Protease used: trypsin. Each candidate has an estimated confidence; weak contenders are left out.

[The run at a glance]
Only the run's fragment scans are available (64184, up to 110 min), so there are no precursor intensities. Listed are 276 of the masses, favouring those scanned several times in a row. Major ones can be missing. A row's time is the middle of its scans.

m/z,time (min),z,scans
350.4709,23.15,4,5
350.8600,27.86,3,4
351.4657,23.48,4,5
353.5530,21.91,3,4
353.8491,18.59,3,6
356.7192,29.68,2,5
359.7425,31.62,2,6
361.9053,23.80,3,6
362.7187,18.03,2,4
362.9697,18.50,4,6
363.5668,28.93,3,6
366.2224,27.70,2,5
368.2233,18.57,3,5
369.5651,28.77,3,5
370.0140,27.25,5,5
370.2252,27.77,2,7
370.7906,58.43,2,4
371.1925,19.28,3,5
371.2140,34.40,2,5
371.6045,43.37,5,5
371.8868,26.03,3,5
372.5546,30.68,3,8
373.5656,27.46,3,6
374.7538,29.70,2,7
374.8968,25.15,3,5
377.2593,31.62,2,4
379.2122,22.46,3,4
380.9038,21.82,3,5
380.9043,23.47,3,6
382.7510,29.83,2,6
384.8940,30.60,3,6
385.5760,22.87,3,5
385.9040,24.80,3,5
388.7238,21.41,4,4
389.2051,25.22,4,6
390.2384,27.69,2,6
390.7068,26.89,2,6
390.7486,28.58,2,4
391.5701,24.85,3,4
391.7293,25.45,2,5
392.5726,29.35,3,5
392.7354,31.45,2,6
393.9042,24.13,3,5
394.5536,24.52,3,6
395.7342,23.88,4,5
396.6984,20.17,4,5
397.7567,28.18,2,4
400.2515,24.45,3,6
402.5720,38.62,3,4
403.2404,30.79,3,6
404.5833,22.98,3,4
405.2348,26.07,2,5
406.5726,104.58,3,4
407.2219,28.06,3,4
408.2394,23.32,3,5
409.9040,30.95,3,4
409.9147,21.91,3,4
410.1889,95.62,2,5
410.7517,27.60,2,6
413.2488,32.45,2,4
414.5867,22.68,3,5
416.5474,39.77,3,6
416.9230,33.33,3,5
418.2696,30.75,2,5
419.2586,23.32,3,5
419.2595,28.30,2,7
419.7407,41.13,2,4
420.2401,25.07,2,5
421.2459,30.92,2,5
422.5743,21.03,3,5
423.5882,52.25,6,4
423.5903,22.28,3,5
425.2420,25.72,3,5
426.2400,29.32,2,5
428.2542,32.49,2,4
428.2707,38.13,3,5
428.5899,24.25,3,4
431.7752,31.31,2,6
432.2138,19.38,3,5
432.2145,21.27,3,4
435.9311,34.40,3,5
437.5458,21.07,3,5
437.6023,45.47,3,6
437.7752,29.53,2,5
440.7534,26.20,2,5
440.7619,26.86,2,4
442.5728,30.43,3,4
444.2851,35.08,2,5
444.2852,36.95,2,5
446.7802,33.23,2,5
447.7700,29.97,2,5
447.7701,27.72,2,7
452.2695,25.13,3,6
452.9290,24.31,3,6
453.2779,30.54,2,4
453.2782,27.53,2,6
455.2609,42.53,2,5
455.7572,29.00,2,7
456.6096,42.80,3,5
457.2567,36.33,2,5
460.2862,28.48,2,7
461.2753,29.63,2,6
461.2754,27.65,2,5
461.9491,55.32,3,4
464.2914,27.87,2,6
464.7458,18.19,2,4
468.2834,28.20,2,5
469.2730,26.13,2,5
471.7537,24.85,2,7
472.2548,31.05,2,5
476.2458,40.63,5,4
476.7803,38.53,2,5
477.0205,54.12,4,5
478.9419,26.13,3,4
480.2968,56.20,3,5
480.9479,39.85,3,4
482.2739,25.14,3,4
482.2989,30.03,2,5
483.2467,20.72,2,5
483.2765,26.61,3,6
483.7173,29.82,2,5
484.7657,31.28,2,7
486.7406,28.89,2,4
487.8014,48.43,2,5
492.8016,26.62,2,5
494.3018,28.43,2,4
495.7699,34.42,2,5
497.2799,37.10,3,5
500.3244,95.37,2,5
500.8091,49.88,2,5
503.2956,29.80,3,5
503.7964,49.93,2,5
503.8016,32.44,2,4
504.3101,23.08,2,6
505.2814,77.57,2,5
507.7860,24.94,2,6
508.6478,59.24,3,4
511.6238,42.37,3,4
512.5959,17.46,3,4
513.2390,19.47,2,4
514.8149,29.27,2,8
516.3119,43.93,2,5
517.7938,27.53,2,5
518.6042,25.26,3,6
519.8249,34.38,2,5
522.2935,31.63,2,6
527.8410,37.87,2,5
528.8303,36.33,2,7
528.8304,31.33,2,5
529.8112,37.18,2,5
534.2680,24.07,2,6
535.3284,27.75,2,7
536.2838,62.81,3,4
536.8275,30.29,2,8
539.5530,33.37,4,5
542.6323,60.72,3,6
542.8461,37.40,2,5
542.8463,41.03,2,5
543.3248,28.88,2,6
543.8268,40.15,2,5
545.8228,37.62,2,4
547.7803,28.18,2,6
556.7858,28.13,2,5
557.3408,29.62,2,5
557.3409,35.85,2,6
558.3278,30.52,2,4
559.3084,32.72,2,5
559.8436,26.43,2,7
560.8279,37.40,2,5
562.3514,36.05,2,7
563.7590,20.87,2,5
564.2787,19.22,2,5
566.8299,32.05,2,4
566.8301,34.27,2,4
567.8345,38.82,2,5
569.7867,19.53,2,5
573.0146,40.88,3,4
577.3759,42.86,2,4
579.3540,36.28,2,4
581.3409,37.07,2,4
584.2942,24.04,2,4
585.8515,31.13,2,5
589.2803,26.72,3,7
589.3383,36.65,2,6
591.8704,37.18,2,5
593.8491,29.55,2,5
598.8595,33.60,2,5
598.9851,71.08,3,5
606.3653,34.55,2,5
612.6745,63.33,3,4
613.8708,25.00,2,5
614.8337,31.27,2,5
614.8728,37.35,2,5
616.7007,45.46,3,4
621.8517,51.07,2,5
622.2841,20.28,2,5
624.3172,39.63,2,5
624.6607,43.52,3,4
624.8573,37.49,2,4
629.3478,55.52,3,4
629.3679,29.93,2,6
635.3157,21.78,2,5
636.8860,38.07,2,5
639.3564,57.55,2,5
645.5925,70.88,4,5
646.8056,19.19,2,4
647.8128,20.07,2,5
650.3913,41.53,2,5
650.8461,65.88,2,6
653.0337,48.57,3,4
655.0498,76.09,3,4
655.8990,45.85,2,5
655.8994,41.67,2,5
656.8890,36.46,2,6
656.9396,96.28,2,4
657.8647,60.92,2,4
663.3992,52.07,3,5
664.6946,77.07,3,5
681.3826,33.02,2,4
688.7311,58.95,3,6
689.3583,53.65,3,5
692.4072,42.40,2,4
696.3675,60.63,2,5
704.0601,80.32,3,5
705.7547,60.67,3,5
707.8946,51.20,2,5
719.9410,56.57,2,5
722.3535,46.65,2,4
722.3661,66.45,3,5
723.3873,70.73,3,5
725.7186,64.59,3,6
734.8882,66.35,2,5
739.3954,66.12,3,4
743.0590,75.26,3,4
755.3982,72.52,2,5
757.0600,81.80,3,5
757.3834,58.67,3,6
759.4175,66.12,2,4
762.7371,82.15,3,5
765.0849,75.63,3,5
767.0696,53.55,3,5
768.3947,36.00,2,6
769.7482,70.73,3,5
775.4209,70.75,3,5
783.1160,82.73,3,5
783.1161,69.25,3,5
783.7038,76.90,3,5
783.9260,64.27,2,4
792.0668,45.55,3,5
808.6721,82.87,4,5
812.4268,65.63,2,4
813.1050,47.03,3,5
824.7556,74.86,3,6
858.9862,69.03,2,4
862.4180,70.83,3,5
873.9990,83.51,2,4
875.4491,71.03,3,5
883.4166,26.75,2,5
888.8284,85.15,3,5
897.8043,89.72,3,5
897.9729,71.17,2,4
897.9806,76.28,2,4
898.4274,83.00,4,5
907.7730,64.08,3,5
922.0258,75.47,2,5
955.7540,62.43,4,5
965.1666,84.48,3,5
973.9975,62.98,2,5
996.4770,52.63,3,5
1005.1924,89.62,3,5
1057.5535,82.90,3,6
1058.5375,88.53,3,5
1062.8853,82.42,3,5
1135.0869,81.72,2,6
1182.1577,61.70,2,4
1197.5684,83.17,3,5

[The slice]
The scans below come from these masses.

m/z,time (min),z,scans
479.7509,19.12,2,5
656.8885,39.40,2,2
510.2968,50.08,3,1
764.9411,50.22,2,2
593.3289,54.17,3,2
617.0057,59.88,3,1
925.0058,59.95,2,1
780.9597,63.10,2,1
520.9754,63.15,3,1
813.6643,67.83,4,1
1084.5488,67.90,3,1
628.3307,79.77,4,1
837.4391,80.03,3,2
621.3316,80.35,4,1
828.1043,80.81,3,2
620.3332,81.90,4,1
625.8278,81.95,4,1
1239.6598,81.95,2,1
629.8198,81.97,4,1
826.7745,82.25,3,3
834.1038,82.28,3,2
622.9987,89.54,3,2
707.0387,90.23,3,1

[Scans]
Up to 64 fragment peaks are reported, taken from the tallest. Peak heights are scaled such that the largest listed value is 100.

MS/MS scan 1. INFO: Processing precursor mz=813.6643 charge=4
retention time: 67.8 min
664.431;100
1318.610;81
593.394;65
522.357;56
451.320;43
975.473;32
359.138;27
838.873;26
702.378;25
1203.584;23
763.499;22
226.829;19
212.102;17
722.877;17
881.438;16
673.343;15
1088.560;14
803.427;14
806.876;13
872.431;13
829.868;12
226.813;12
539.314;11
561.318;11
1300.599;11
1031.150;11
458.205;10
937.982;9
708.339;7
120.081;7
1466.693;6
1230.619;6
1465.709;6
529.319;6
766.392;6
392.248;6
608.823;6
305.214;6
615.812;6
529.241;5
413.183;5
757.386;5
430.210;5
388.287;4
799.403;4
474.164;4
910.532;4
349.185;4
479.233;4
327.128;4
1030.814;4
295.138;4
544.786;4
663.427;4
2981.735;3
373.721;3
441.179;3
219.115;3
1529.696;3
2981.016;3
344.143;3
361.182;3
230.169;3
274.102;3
Best match: [TMTpro]-GALNQYHQEVSTEIFPSEK[TMTpro]ESYS [good]
Annotated peaks:
- imm(F), 120.08
- cleaved tag, 305.21
- b8²⁺, 608.82
- y8²⁺, 615.81
- b9²⁺, 673.34
- b10²⁺, 722.88
- b11-H2O²⁺, 757.39
- b11²⁺, 766.39
- b13-H2O²⁺, 872.43
- b13²⁺, 881.44
- b14²⁺, 937.98
- y8, 1230.62

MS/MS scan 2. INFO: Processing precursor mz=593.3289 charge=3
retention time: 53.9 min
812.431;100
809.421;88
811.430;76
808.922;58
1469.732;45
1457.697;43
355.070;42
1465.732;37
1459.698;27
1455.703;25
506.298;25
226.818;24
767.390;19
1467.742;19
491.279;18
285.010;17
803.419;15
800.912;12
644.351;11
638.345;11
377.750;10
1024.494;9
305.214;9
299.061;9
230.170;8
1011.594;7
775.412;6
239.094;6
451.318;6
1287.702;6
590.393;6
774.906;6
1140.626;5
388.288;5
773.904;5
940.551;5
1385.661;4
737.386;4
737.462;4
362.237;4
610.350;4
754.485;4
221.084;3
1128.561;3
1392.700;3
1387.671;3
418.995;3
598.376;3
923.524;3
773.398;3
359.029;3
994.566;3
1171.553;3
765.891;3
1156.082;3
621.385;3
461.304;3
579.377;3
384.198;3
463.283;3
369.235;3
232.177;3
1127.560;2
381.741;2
Best match: [TMTpro]-GEFEAGEFK[TMTpro]R [firm]
Annotated peaks:
- cleaved tag, 305.21
- b1, 362.24
- y3-NH3²⁺, 369.24
- y3²⁺, 377.75
- a2, 463.28
- b2, 491.28
- y6²⁺, 506.30
- y2-NH3, 590.39
- a3, 610.35
- b3, 638.35
- y8²⁺, 644.35
- y3-NH3, 737.46
- y3, 754.49
- b4, 767.39
- y5-NH3, 923.52
- y5, 940.55
- y6-NH3, 994.57
- y6, 1011.59
- b7, 1024.49
- y7, 1140.63
- b8, 1171.55
- y8, 1287.70

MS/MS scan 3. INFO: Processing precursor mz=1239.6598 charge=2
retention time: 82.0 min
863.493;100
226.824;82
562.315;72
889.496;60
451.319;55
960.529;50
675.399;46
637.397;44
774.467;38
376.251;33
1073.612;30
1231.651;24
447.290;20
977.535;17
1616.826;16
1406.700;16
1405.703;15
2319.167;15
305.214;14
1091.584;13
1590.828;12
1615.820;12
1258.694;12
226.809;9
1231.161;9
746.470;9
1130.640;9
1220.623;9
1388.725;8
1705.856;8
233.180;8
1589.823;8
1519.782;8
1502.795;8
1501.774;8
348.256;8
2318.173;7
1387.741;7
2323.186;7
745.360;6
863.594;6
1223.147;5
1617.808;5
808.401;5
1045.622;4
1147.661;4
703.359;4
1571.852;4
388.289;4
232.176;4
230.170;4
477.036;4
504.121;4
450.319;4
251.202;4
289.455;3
Best match: [TMTpro]-AADLVDALGQENNPEWK[TMTpro] [firm]
Annotated peaks:
- cleaved tag, 305.21
- a1, 348.26
- b1, 376.25
- b2, 447.29
- y1, 451.32
- b3, 562.32
- y2, 637.40
- b4, 675.40
- y9²⁺, 703.36
- a5, 746.47
- b5, 774.47
- y4, 863.49
- b6, 889.50
- b7, 960.53
- y5, 977.54
- a8, 1045.62
- b8, 1073.61
- y6, 1091.58
- b9, 1130.64
- y7, 1220.62
- b10, 1258.69
- b11, 1387.74
- y9, 1405.70
- y9 13C, 1406.70
- b12, 1501.77
- y11, 1589.82
- y11 13C, 1590.83
- b13, 1615.82
- b13 13C, 1616.83

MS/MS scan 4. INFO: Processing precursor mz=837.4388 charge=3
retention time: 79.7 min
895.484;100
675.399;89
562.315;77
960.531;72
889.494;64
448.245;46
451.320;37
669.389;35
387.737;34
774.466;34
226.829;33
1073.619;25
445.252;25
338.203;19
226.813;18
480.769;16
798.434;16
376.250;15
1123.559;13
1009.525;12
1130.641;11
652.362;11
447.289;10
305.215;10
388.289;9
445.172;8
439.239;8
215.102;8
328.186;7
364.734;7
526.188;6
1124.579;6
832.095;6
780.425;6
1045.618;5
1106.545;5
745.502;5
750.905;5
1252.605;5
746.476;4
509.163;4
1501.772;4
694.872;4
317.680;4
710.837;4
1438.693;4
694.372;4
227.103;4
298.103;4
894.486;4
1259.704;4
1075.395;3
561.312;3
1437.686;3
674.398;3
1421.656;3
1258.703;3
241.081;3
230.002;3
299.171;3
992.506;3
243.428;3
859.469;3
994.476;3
Against scan 3, this peptide measures about 31.99 Da heavier. Shared peaks include scan 3's b5, b6, b7, b8, b9, b10, b12 and y1. Moved by the same mass: that scan's y2 to 669.39, y4 to 895.48, y5 to 1009.53, y6 to 1123.56, y7 to 1252.61.
Best match: [TMTpro]-AADLVDALGQENNPEW[Dioxidation]K[TMTpro] [good]
Annotated peaks:
- int. VD, 215.10
- int. PE, 227.10
- int. LGQ, 299.17
- cleaved tag, 305.22
- int. DLV, 328.19
- b1, 376.25
- y4-H2O²⁺, 439.24
- int. PEW[Dioxidation], 445.17
- b2, 447.29
- y4²⁺, 448.25
- y1, 451.32
- b3, 562.32
- y2-NH3, 652.36
- y2, 669.39
- b4, 675.40
- y9-NH3²⁺, 710.84
- a5, 746.48
- b5, 774.47
- y3-H2O, 780.43
- y3, 798.43
- b6, 889.49
- y4, 895.48
- b7, 960.53
- y5-NH3, 992.51
- y5, 1009.53
- a8, 1045.62
- b8, 1073.62
- y6-NH3, 1106.55
- y6, 1123.56
- b9, 1130.64
- y7, 1252.61
- b10, 1258.70
- b10 13C, 1259.70
- y9, 1437.69
- y9 13C, 1438.69
- b12, 1501.77

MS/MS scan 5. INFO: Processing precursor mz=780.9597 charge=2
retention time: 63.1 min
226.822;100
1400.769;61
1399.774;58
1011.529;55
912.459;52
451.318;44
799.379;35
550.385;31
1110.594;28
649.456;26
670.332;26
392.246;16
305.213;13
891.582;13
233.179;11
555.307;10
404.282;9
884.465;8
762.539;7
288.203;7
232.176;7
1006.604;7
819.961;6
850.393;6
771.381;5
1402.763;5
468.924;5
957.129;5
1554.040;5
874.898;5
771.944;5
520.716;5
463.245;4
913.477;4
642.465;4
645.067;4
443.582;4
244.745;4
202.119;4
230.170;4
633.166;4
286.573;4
Best match: [TMTpro]-SYDEIVVK[TMTpro] [firm]
Annotated peaks:
- cleaved tag, 305.21
- b1, 392.25
- y1, 451.32
- y2, 550.39
- b2, 555.31
- y3, 649.46
- b3, 670.33
- y4, 762.54
- a4, 771.38
- precursor-H2O²⁺, 771.94
- b4, 799.38
- a5, 884.47
- y5, 891.58
- b5, 912.46
- y6, 1006.60
- b6, 1011.53
- b7, 1110.59

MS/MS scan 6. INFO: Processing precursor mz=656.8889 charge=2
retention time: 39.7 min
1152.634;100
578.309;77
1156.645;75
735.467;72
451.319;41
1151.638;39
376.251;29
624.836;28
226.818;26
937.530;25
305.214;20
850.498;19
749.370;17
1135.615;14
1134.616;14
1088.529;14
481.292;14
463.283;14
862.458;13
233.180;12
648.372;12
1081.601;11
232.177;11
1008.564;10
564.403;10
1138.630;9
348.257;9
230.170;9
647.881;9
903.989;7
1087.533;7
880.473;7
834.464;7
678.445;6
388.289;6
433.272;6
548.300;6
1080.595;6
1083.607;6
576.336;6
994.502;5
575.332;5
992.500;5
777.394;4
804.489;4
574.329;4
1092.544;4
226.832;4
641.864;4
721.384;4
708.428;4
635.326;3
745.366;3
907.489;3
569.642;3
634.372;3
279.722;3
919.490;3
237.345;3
Best match: [TMTpro]-ASN[Deamidated]GNLK[TMTpro] [firm]
Annotated peaks:
- cleaved tag, 305.21
- a1, 348.26
- b1, 376.25
- y1, 451.32
- b2, 463.28
- y2, 564.40
- b3, 578.31
- b4, 635.33
- precursor-H2O²⁺, 647.88
- precursor-NH3²⁺, 648.37
- y3, 678.45
- y4, 735.47
- b5, 749.37
- a6, 834.46
- y5, 850.50
- b6, 862.46
- y6, 937.53

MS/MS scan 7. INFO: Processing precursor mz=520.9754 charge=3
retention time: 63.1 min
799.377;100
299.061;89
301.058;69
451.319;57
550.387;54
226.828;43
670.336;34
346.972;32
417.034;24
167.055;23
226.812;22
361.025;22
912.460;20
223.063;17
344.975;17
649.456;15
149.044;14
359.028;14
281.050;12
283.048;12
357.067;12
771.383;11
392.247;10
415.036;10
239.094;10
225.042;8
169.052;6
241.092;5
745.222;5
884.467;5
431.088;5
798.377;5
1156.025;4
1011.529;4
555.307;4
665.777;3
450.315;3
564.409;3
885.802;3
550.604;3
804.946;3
Same neutral mass as scan 5, in a different charge state and at about the same time. Shared peaks include that scan's b2, b3, b4, b5, b6, y1, y2 and y3.
Best match: [TMTpro]-SYDEIVVK[TMTpro] [firm]
Annotated peaks:
- b1, 392.25
- y1, 451.32
- y2, 550.39
- b2, 555.31
- y3, 649.46
- b3, 670.34
- a4, 771.38
- b4, 799.38
- a5, 884.47
- b5, 912.46
- b6, 1011.53

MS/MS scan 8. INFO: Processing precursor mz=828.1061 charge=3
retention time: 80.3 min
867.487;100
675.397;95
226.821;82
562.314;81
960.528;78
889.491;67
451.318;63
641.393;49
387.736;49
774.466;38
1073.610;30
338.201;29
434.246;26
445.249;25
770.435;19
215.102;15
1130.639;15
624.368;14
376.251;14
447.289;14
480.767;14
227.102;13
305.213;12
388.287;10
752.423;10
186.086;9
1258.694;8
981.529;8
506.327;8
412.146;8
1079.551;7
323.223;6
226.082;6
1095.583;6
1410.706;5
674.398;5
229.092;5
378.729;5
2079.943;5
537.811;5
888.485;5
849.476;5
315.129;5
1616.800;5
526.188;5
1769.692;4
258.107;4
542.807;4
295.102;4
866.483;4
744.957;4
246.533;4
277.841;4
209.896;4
Compared with scan 3, this peptide measures about 3.99 Da heavier. Shared peaks include that scan's b4, b5, b6, b7, b8, b9, b10 and y1. Moved by the same mass: that scan's y2 to 641.39, y4 to 867.49, y5 to 981.53.
Best match: [TMTpro]-AADLVDALGQENNPEW[Trp->Kynurenin]K[TMTpro] [good]
Annotated peaks:
- int. GQ, 186.09
- int. VD, 215.10
- int. PE, 227.10
- int. NN, 229.09
- int. QE, 258.11
- cleaved tag, 305.21
- int. GQE, 315.13
- b1, 376.25
- y4²⁺, 434.25
- b2, 447.29
- y1, 451.32
- b3, 562.31
- y2-NH3, 624.37
- y2, 641.39
- b4, 675.40
- y3-H2O, 752.42
- y3, 770.44
- b5, 774.47
- y4-H2O, 849.48
- y4, 867.49
- b6, 889.49
- b7, 960.53
- y5, 981.53
- b8, 1073.61
- b9, 1130.64
- b10, 1258.69

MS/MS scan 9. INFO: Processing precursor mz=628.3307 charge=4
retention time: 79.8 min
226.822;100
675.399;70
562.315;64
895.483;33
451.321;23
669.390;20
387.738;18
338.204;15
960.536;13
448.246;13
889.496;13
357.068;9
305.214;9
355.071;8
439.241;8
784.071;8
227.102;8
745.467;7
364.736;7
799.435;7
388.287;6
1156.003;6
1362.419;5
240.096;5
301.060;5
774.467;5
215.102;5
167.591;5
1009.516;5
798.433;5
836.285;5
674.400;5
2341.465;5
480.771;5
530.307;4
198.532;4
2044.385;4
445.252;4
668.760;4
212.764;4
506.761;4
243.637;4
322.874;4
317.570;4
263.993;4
Same neutral mass as scan 4, at another charge and at about the same time. Recurring here: that scan's b5, b6, b7, y1, y2, y3, y4 and y4²⁺.
Best match: [TMTpro]-AADLVDALGQENNPEW[Dioxidation]K[TMTpro] [good]
Annotated peaks:
- int. VD, 215.10
- int. PE, 227.10
- cleaved tag, 305.21
- y4-H2O²⁺, 439.24
- y4²⁺, 448.25
- y1, 451.32
- b3, 562.32
- y2, 669.39
- b4, 675.40
- b5, 774.47
- y3, 798.43
- b6, 889.50
- y4, 895.48
- b7, 960.54

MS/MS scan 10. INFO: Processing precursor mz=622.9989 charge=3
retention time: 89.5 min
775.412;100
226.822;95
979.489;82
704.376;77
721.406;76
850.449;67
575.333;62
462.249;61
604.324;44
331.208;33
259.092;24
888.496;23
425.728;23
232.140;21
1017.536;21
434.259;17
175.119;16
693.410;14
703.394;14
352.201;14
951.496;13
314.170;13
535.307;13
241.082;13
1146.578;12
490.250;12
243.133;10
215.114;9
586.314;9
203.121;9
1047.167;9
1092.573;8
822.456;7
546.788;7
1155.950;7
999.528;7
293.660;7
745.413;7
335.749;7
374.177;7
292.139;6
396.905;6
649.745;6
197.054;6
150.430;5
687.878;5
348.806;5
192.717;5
Best match: [TMTpro]-ETSVEELAELMVGR [firm]
Annotated peaks:
- y1, 175.12
- y2-NH3, 215.11
- y2, 232.14
- int. EE-H2O, 241.08
- int. EL, 243.13
- int. EE, 259.09
- int. ELA, 314.17
- y3, 331.21
- int. ELM, 374.18
- b1, 434.26
- y4, 462.25
- b2, 535.31
- y5, 575.33
- b3-H2O, 604.32
- a4, 693.41
- b4-H2O, 703.39
- y6, 704.38
- b4, 721.41
- y7, 775.41
- a5, 822.46
- b5, 850.45
- y8, 888.50
- a6, 951.50
- b6, 979.49
- y9-H2O, 999.53
- y9, 1017.54
- b7, 1092.57
- y10, 1146.58

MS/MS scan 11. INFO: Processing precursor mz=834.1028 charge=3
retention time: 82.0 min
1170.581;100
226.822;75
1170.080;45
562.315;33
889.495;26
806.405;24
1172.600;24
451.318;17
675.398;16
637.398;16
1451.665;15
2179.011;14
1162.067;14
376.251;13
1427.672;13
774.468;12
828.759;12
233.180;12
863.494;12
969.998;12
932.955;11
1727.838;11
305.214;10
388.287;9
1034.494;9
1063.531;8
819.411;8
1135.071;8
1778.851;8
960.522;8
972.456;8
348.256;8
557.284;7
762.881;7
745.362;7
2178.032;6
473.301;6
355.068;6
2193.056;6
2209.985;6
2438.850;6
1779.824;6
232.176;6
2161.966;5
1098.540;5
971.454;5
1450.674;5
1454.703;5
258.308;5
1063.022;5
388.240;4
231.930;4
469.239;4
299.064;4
Relative to scan 3, this peptide measures about 21.98 Da heavier. Recurring here: that scan's b3, b4, b5, b6, b7, y1, y2 and y4. Shifted by that mass: scan 3's y9 to 1427.67.
Best match: [TMTpro]-AADLVDALGQENNPEWK[TMTpro] plus a sodium ion in place of a proton (+21.982 Da), site not determined [good]
Annotated peaks:
- cleaved tag, 305.21
- a1, 348.26
- b1, 376.25
- y1, 451.32
- b3, 562.32
- y2, 637.40
- b4, 675.40
- b5, 774.47
- y11²⁺, 806.41
- y4, 863.49
- b6, 889.50
- b7, 960.52
- y14²⁺, 970.00
- y16²⁺, 1063.02
- y16²⁺ 13C, 1063.53
- y9, 1427.67

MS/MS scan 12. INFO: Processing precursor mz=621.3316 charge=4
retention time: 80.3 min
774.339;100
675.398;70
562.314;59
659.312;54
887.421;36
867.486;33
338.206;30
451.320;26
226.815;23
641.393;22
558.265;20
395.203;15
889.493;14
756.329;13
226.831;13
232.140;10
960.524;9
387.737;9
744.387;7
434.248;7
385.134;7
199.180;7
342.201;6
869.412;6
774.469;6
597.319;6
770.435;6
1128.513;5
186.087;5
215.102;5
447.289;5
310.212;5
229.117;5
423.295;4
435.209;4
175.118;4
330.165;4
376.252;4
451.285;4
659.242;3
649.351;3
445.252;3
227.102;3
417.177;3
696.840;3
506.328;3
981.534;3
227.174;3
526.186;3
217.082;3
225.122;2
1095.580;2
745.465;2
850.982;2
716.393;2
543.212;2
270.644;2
The same neutral mass as scan 8, at another charge and at about the same time. The peaks in common include scan 8's b6, b7, y1, y2, y3, y4, y4²⁺ and y5.
Best match: [TMTpro]-AADLVDALGQENNPEW[Trp->Kynurenin]K[TMTpro] [good]
Annotated peaks:
- b1, 376.25
- int. PEW[Trp->Kynurenin], 417.18
- y4²⁺, 434.25
- b2, 447.29
- y1, 451.32
- b3, 562.31
- y2, 641.39
- b4, 675.40
- y9-NH3²⁺, 696.84
- y3, 770.44
- b5, 774.47
- y4, 867.49
- b6, 889.49
- b7, 960.52
- y5, 981.53
- y6, 1095.58

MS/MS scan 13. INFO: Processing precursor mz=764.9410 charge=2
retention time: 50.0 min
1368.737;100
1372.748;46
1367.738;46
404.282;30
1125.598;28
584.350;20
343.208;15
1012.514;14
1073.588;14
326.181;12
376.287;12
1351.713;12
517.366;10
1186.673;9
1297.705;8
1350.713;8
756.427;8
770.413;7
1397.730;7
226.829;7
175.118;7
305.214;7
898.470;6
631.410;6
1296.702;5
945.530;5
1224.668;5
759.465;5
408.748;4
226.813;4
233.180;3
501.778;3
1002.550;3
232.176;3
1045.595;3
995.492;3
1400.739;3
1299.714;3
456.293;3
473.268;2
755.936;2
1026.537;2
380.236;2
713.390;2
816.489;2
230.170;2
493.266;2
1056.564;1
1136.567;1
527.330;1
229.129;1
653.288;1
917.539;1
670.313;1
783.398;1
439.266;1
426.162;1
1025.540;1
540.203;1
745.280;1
Best match: [TMTpro]-VINQGEGAIPAR [firm]
Annotated peaks:
- y1, 175.12
- y2-NH3, 229.13
- cleaved tag, 305.21
- y3-NH3, 326.18
- y3, 343.21
- a1, 376.29
- b1, 404.28
- y4-NH3, 439.27
- y4, 456.29
- b2, 517.37
- y5, 527.33
- y6, 584.35
- b3, 631.41
- y7, 713.39
- precursor-H2O²⁺, 755.94
- precursor-NH3²⁺, 756.43
- b4, 759.47
- y8, 770.41
- b5, 816.49
- y9, 898.47
- a6, 917.54
- b6, 945.53
- y10-NH3, 995.49
- b7, 1002.55
- y10, 1012.51
- a8, 1045.60
- b8-NH3, 1056.56
- b8, 1073.59
- y11, 1125.60
- b9, 1186.67

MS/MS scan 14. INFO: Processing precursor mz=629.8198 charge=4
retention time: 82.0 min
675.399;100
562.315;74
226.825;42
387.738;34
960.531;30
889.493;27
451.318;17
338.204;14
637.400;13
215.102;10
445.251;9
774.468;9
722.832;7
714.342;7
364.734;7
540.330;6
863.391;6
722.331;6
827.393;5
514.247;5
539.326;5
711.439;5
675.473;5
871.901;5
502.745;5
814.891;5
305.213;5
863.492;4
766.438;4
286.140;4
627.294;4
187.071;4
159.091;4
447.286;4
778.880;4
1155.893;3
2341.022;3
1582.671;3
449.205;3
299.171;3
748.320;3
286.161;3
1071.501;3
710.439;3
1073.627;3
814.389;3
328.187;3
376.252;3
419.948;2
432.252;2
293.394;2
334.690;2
Against scan 3, the neutral mass is about 37.95 Da heavier. Recurring here: that scan's b4, b5, b6, b7, b8, y1, y2 and y4. Shifted by that mass, divided by the ion's charge: that scan's y9²⁺ to 722.33.
Best match: [TMTpro]-AADLVDALGQENNPEWK[TMTpro], carrying a calcium ion in place of two protons (+37.947 Da) at an undetermined site [good]
Annotated peaks:
- imm(W), 159.09
- int. AD, 187.07
- int. VD, 215.10
- int. VDA, 286.14
- int. LGQ, 299.17
- cleaved tag, 305.21
- int. DLV, 328.19
- b1, 376.25
- y4²⁺, 432.25
- b2, 447.29
- y1, 451.32
- b3, 562.32
- y2, 637.40
- b4, 675.40
- y9²⁺, 722.33
- y9²⁺ 13C, 722.83
- y3, 766.44
- b5, 774.47
- y10²⁺, 778.88
- y11²⁺, 814.39
- y11²⁺ 13C, 814.89
- y12-NH3²⁺, 863.39
- y4, 863.49
- y12²⁺, 871.90
- b6, 889.49
- b7, 960.53
- b8, 1073.63

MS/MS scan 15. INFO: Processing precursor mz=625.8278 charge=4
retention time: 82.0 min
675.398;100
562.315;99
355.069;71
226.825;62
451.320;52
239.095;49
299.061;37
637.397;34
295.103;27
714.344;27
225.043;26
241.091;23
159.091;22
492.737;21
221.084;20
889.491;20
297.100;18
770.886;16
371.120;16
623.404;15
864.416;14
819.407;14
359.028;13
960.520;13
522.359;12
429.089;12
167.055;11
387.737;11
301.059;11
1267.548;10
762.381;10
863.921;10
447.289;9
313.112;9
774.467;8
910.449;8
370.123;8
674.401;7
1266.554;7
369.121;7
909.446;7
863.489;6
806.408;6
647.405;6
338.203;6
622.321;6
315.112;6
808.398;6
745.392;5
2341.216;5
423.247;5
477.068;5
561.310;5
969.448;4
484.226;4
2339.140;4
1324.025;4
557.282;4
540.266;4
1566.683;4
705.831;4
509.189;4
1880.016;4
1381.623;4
Same neutral mass as scan 11, at another charge and at about the same time. Shared peaks include scan 11's b4, b5, b6, b7, y1, y2, y4 and y11²⁺.
Best match: [TMTpro]-AADLVDALGQENNPEWK[TMTpro] and a sodium ion in place of a proton (+21.982 Da), position not fixed by the fragments [good]
Annotated peaks:
- imm(W), 159.09
- y4-H2O²⁺, 423.25
- b2, 447.29
- y1, 451.32
- b3, 562.32
- y2, 637.40
- a4, 647.41
- b4, 675.40
- y9-NH3²⁺, 705.83
- y9²⁺, 714.34
- y10-NH3²⁺, 762.38
- y10²⁺, 770.89
- b5, 774.47
- y11²⁺, 806.41
- y4, 863.49
- y12²⁺, 863.92
- y12²⁺ 13C, 864.42
- b6, 889.49
- b7, 960.52

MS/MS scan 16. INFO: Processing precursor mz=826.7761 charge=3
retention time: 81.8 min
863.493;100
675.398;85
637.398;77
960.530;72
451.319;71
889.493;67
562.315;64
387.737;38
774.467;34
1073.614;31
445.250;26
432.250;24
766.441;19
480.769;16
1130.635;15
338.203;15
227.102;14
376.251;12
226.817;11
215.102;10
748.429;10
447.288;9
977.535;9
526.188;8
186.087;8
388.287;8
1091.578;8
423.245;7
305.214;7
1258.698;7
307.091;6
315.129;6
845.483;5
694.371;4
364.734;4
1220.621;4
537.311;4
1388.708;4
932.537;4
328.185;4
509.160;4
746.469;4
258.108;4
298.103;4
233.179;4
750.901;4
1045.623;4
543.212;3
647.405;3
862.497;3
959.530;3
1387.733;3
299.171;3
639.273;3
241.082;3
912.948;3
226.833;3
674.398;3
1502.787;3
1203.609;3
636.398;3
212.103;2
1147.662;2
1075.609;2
Same neutral mass as scan 3, in a different charge state and at about the same time. The peaks in common include scan 3's b10, b11, y1, y2, y4, y5, y6 and y7.
Best match: [TMTpro]-AADLVDALGQENNPEWK[TMTpro] [firm]
Annotated peaks:
- int. GQ, 186.09
- int. NP, 212.10
- int. VD, 215.10
- int. PE, 227.10
- int. QE, 258.11
- int. LGQ, 299.17
- cleaved tag, 305.21
- int. GQE, 315.13
- int. DLV, 328.19
- b1, 376.25
- y4-H2O²⁺, 423.25
- y4²⁺, 432.25
- b2, 447.29
- y1, 451.32
- b3, 562.32
- y2, 637.40
- a4, 647.41
- b4, 675.40
- a5, 746.47
- y3-H2O, 748.43
- y3, 766.44
- b5, 774.47
- y4-H2O, 845.48
- y4, 863.49
- b6, 889.49
- a7, 932.54
- y5-H2O, 959.53
- b7, 960.53
- y5, 977.54
- a8, 1045.62
- b8, 1073.61
- y6, 1091.58
- b9, 1130.64
- y7, 1220.62
- b10, 1258.70
- b11, 1387.73

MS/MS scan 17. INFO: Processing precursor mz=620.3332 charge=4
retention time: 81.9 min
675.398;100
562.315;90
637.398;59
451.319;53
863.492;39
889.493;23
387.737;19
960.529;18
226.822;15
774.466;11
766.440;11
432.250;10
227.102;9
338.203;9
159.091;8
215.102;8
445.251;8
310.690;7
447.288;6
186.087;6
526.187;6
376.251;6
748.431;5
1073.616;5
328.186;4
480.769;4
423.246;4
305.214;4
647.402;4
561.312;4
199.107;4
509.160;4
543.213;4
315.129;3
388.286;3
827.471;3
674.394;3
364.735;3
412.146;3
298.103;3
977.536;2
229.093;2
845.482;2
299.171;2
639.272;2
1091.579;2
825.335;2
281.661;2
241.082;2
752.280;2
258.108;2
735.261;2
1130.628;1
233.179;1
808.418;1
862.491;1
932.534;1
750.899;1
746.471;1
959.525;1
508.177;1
Same neutral mass as scan 3, in a different charge state and at about the same time. Shared peaks include scan 3's b7, b8, b9, y1, y2, y4, y5 and y6.
Best match: [TMTpro]-AADLVDALGQENNPEWK[TMTpro] [firm]
Annotated peaks:
- imm(W), 159.09
- int. GQ, 186.09
- int. PE-CO, 199.11
- int. VD, 215.10
- int. PE, 227.10
- int. NN, 229.09
- int. QE, 258.11
- int. LGQ, 299.17
- cleaved tag, 305.21
- y2-NH3²⁺, 310.69
- int. GQE, 315.13
- int. DLV, 328.19
- b1, 376.25
- y4-H2O²⁺, 423.25
- y4²⁺, 432.25
- b2, 447.29
- y1, 451.32
- b3, 562.32
- y2, 637.40
- a4, 647.40
- b4, 675.40
- a5, 746.47
- y3-H2O, 748.43
- y3, 766.44
- b5, 774.47
- y4-H2O, 845.48
- y4, 863.49
- b6, 889.49
- a7, 932.53
- y5-H2O, 959.53
- b7, 960.53
- y5, 977.54
- b8, 1073.62
- y6, 1091.58
- b9, 1130.63

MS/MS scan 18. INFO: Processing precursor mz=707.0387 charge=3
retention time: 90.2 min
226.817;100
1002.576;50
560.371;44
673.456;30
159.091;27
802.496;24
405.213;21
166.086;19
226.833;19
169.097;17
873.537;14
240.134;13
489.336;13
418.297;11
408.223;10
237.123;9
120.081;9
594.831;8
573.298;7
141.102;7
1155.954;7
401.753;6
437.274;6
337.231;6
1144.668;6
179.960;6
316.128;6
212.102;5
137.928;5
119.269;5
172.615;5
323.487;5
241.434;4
Best match: [TMTpro]-LAAIEAEWETQPAPAAF [firm]
Annotated peaks:
- imm(F), 120.08
- int. PA-CO, 141.10
- imm(W), 159.09
- y1, 166.09
- int. PA, 169.10
- y2, 237.12
- int. APA, 240.13
- int. EW, 316.13
- y4, 405.21
- int. PAPAA, 408.22
- b1, 418.30
- b2, 489.34
- b3, 560.37
- y6, 573.30
- b4, 673.46
- b5, 802.50
- b6, 873.54
- b7, 1002.58

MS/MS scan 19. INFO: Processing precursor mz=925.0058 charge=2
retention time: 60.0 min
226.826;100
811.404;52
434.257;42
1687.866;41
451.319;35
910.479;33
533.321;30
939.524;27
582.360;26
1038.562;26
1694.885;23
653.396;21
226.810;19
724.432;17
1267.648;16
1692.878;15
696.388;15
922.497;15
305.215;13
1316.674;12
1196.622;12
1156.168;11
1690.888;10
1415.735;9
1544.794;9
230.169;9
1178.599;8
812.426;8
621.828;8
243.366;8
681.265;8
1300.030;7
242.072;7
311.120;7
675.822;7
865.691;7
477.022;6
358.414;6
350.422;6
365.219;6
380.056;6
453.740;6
Best match: [TMTpro]-EVYDVQSAAMK[TMTpro] [firm]
Annotated peaks:
- cleaved tag, 305.22
- b1, 434.26
- y1, 451.32
- b2, 533.32
- y2, 582.36
- y3, 653.40
- b3, 696.39
- y4, 724.43
- b5, 910.48
- y6-NH3, 922.50
- y6, 939.52
- b8-H2O, 1178.60
- b8, 1196.62
- b9, 1267.65
- y9, 1316.67
- y10, 1415.74

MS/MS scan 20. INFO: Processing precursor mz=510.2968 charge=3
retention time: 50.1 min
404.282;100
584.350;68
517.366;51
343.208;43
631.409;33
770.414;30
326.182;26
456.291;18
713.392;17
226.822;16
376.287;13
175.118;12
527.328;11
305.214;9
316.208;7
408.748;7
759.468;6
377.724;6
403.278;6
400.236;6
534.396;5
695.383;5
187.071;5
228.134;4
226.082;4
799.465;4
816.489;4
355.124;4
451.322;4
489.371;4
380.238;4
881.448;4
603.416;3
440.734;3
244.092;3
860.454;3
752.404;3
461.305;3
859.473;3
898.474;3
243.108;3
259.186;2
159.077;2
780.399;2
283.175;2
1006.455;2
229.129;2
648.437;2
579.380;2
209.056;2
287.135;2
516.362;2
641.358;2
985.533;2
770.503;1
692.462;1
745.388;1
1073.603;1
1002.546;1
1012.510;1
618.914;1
The same neutral mass as scan 13, in a different charge state and at about the same time. Shared peaks include scan 13's y3, y4, y5, y6, y7, y8, y9 and y10.
Best match: [TMTpro]-VINQGEGAIPAR [firm]
Annotated peaks:
- int. GE-CO, 159.08
- y1, 175.12
- int. GE, 187.07
- int. GEG-H2O, 226.08
- int. IN, 228.13
- y2-NH3, 229.13
- int. NQ, 243.11
- int. GEG, 244.09
- cleaved tag, 305.21
- y3-NH3, 326.18
- y3, 343.21
- a1, 376.29
- b1, 404.28
- y9-H2O²⁺, 440.73
- y4, 456.29
- a2, 489.37
- b2, 517.37
- y5, 527.33
- y6, 584.35
- a3, 603.42
- b3, 631.41
- y7-H2O, 695.38
- y7, 713.39
- y8-H2O, 752.40
- b4, 759.47
- y8, 770.41
- b5-NH3, 799.47
- b5, 816.49
- y9-NH3, 881.45
- y9, 898.47
- b7-NH3, 985.53
- b7, 1002.55
- y10, 1012.51

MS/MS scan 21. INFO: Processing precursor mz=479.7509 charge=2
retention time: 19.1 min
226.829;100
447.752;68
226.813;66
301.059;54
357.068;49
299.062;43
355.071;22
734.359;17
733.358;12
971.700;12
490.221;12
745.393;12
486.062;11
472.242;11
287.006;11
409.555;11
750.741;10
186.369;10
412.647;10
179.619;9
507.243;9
Best match: unidentified

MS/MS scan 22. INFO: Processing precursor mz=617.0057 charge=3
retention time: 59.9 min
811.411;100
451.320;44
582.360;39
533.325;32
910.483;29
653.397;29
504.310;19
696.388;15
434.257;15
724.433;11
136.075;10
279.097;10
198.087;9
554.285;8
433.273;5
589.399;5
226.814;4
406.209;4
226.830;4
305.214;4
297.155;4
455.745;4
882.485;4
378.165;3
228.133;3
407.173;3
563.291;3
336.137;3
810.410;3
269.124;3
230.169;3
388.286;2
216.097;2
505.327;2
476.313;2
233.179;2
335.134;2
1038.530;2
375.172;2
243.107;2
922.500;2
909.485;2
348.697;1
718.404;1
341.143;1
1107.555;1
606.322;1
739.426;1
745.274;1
Same neutral mass as scan 19, at another charge and at about the same time. Shared peaks include that scan's b1, b2, b3, b5, y1, y2, y3 and y4.
Best match: [TMTpro]-EVYDVQSAAMK[TMTpro] [firm]
Annotated peaks:
- imm(Y), 136.08
- int. QS-H2O, 198.09
- int. QS, 216.10
- int. VQ, 228.13
- int. YD, 279.10
- cleaved tag, 305.21
- int. VYD, 378.17
- b1, 434.26
- y1, 451.32
- a2, 505.33
- b2, 533.33
- y2, 582.36
- y3, 653.40
- b3, 696.39
- y4, 724.43
- b4, 811.41
- a5, 882.49
- b5, 910.48
- y6-NH3, 922.50
- b7-H2O, 1107.56

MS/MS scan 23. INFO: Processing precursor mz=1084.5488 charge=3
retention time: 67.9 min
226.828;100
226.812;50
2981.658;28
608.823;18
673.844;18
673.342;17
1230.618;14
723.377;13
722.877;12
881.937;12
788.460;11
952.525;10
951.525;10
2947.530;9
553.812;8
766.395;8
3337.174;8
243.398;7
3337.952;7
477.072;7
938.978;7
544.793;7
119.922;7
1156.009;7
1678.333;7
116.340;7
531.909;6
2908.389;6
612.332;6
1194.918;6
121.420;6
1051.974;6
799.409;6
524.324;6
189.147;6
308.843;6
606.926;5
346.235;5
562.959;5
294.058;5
Same neutral mass as scan 1, at another charge and at about the same time. The peaks in common include that scan's b8²⁺, b9²⁺, b10²⁺, b11²⁺ and y8.
Best match: [TMTpro]-GALNQYHQEVSTEIFPSEK[TMTpro]ESYS [good]
Annotated peaks:
- b7²⁺, 544.79
- b8²⁺, 608.82
- b9²⁺, 673.34
- b9²⁺ 13C, 673.84
- b10²⁺, 722.88
- b10²⁺ 13C, 723.38
- b11²⁺, 766.40
- b5, 788.46
- b6, 951.53
- b6 13C, 952.53
- y8, 1230.62

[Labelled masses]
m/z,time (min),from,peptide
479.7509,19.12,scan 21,unassigned
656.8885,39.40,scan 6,[TMTpro]-ASN[Deamidated]GNLK[TMTpro]
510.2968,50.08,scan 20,[TMTpro]-VINQGEGAIPAR
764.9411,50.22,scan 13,[TMTpro]-VINQGEGAIPAR
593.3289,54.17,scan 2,[TMTpro]-GEFEAGEFK[TMTpro]R
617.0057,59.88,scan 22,[TMTpro]-EVYDVQSAAMK[TMTpro]
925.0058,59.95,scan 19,[TMTpro]-EVYDVQSAAMK[TMTpro]
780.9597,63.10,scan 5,[TMTpro]-SYDEIVVK[TMTpro]
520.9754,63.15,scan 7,[TMTpro]-SYDEIVVK[TMTpro]
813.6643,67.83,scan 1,[TMTpro]-GALNQYHQEVSTEIFPSEK[TMTpro]ESYS
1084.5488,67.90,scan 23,[TMTpro]-GALNQYHQEVSTEIFPSEK[TMTpro]ESYS
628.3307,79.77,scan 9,[TMTpro]-AADLVDALGQENNPEW[Dioxidation]K[TMTpro]
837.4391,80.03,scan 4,[TMTpro]-AADLVDALGQENNPEW[Dioxidation]K[TMTpro]
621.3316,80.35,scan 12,[TMTpro]-AADLVDALGQENNPEW[Trp->Kynurenin]K[TMTpro]
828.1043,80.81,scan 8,[TMTpro]-AADLVDALGQENNPEW[Trp->Kynurenin]K[TMTpro]
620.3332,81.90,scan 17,[TMTpro]-AADLVDALGQENNPEWK[TMTpro]
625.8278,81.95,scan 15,"[TMTpro]-AADLVDALGQENNPEWK[TMTpro], carrying a sodium ion in place of a proton (+21.982 Da) at an undetermined site"
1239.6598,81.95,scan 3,[TMTpro]-AADLVDALGQENNPEWK[TMTpro]
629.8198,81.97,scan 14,[TMTpro]-AADLVDALGQENNPEWK[TMTpro] with a calcium ion in place of two protons (+37.947 Da); the site is not settled
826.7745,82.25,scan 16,[TMTpro]-AADLVDALGQENNPEWK[TMTpro]
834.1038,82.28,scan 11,[TMTpro]-AADLVDALGQENNPEWK[TMTpro] with a sodium ion in place of a proton (+21.982 Da); the site is not settled
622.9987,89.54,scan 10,[TMTpro]-ETSVEELAELMVGR
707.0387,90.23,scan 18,[TMTpro]-LAAIEAEWETQPAPAAF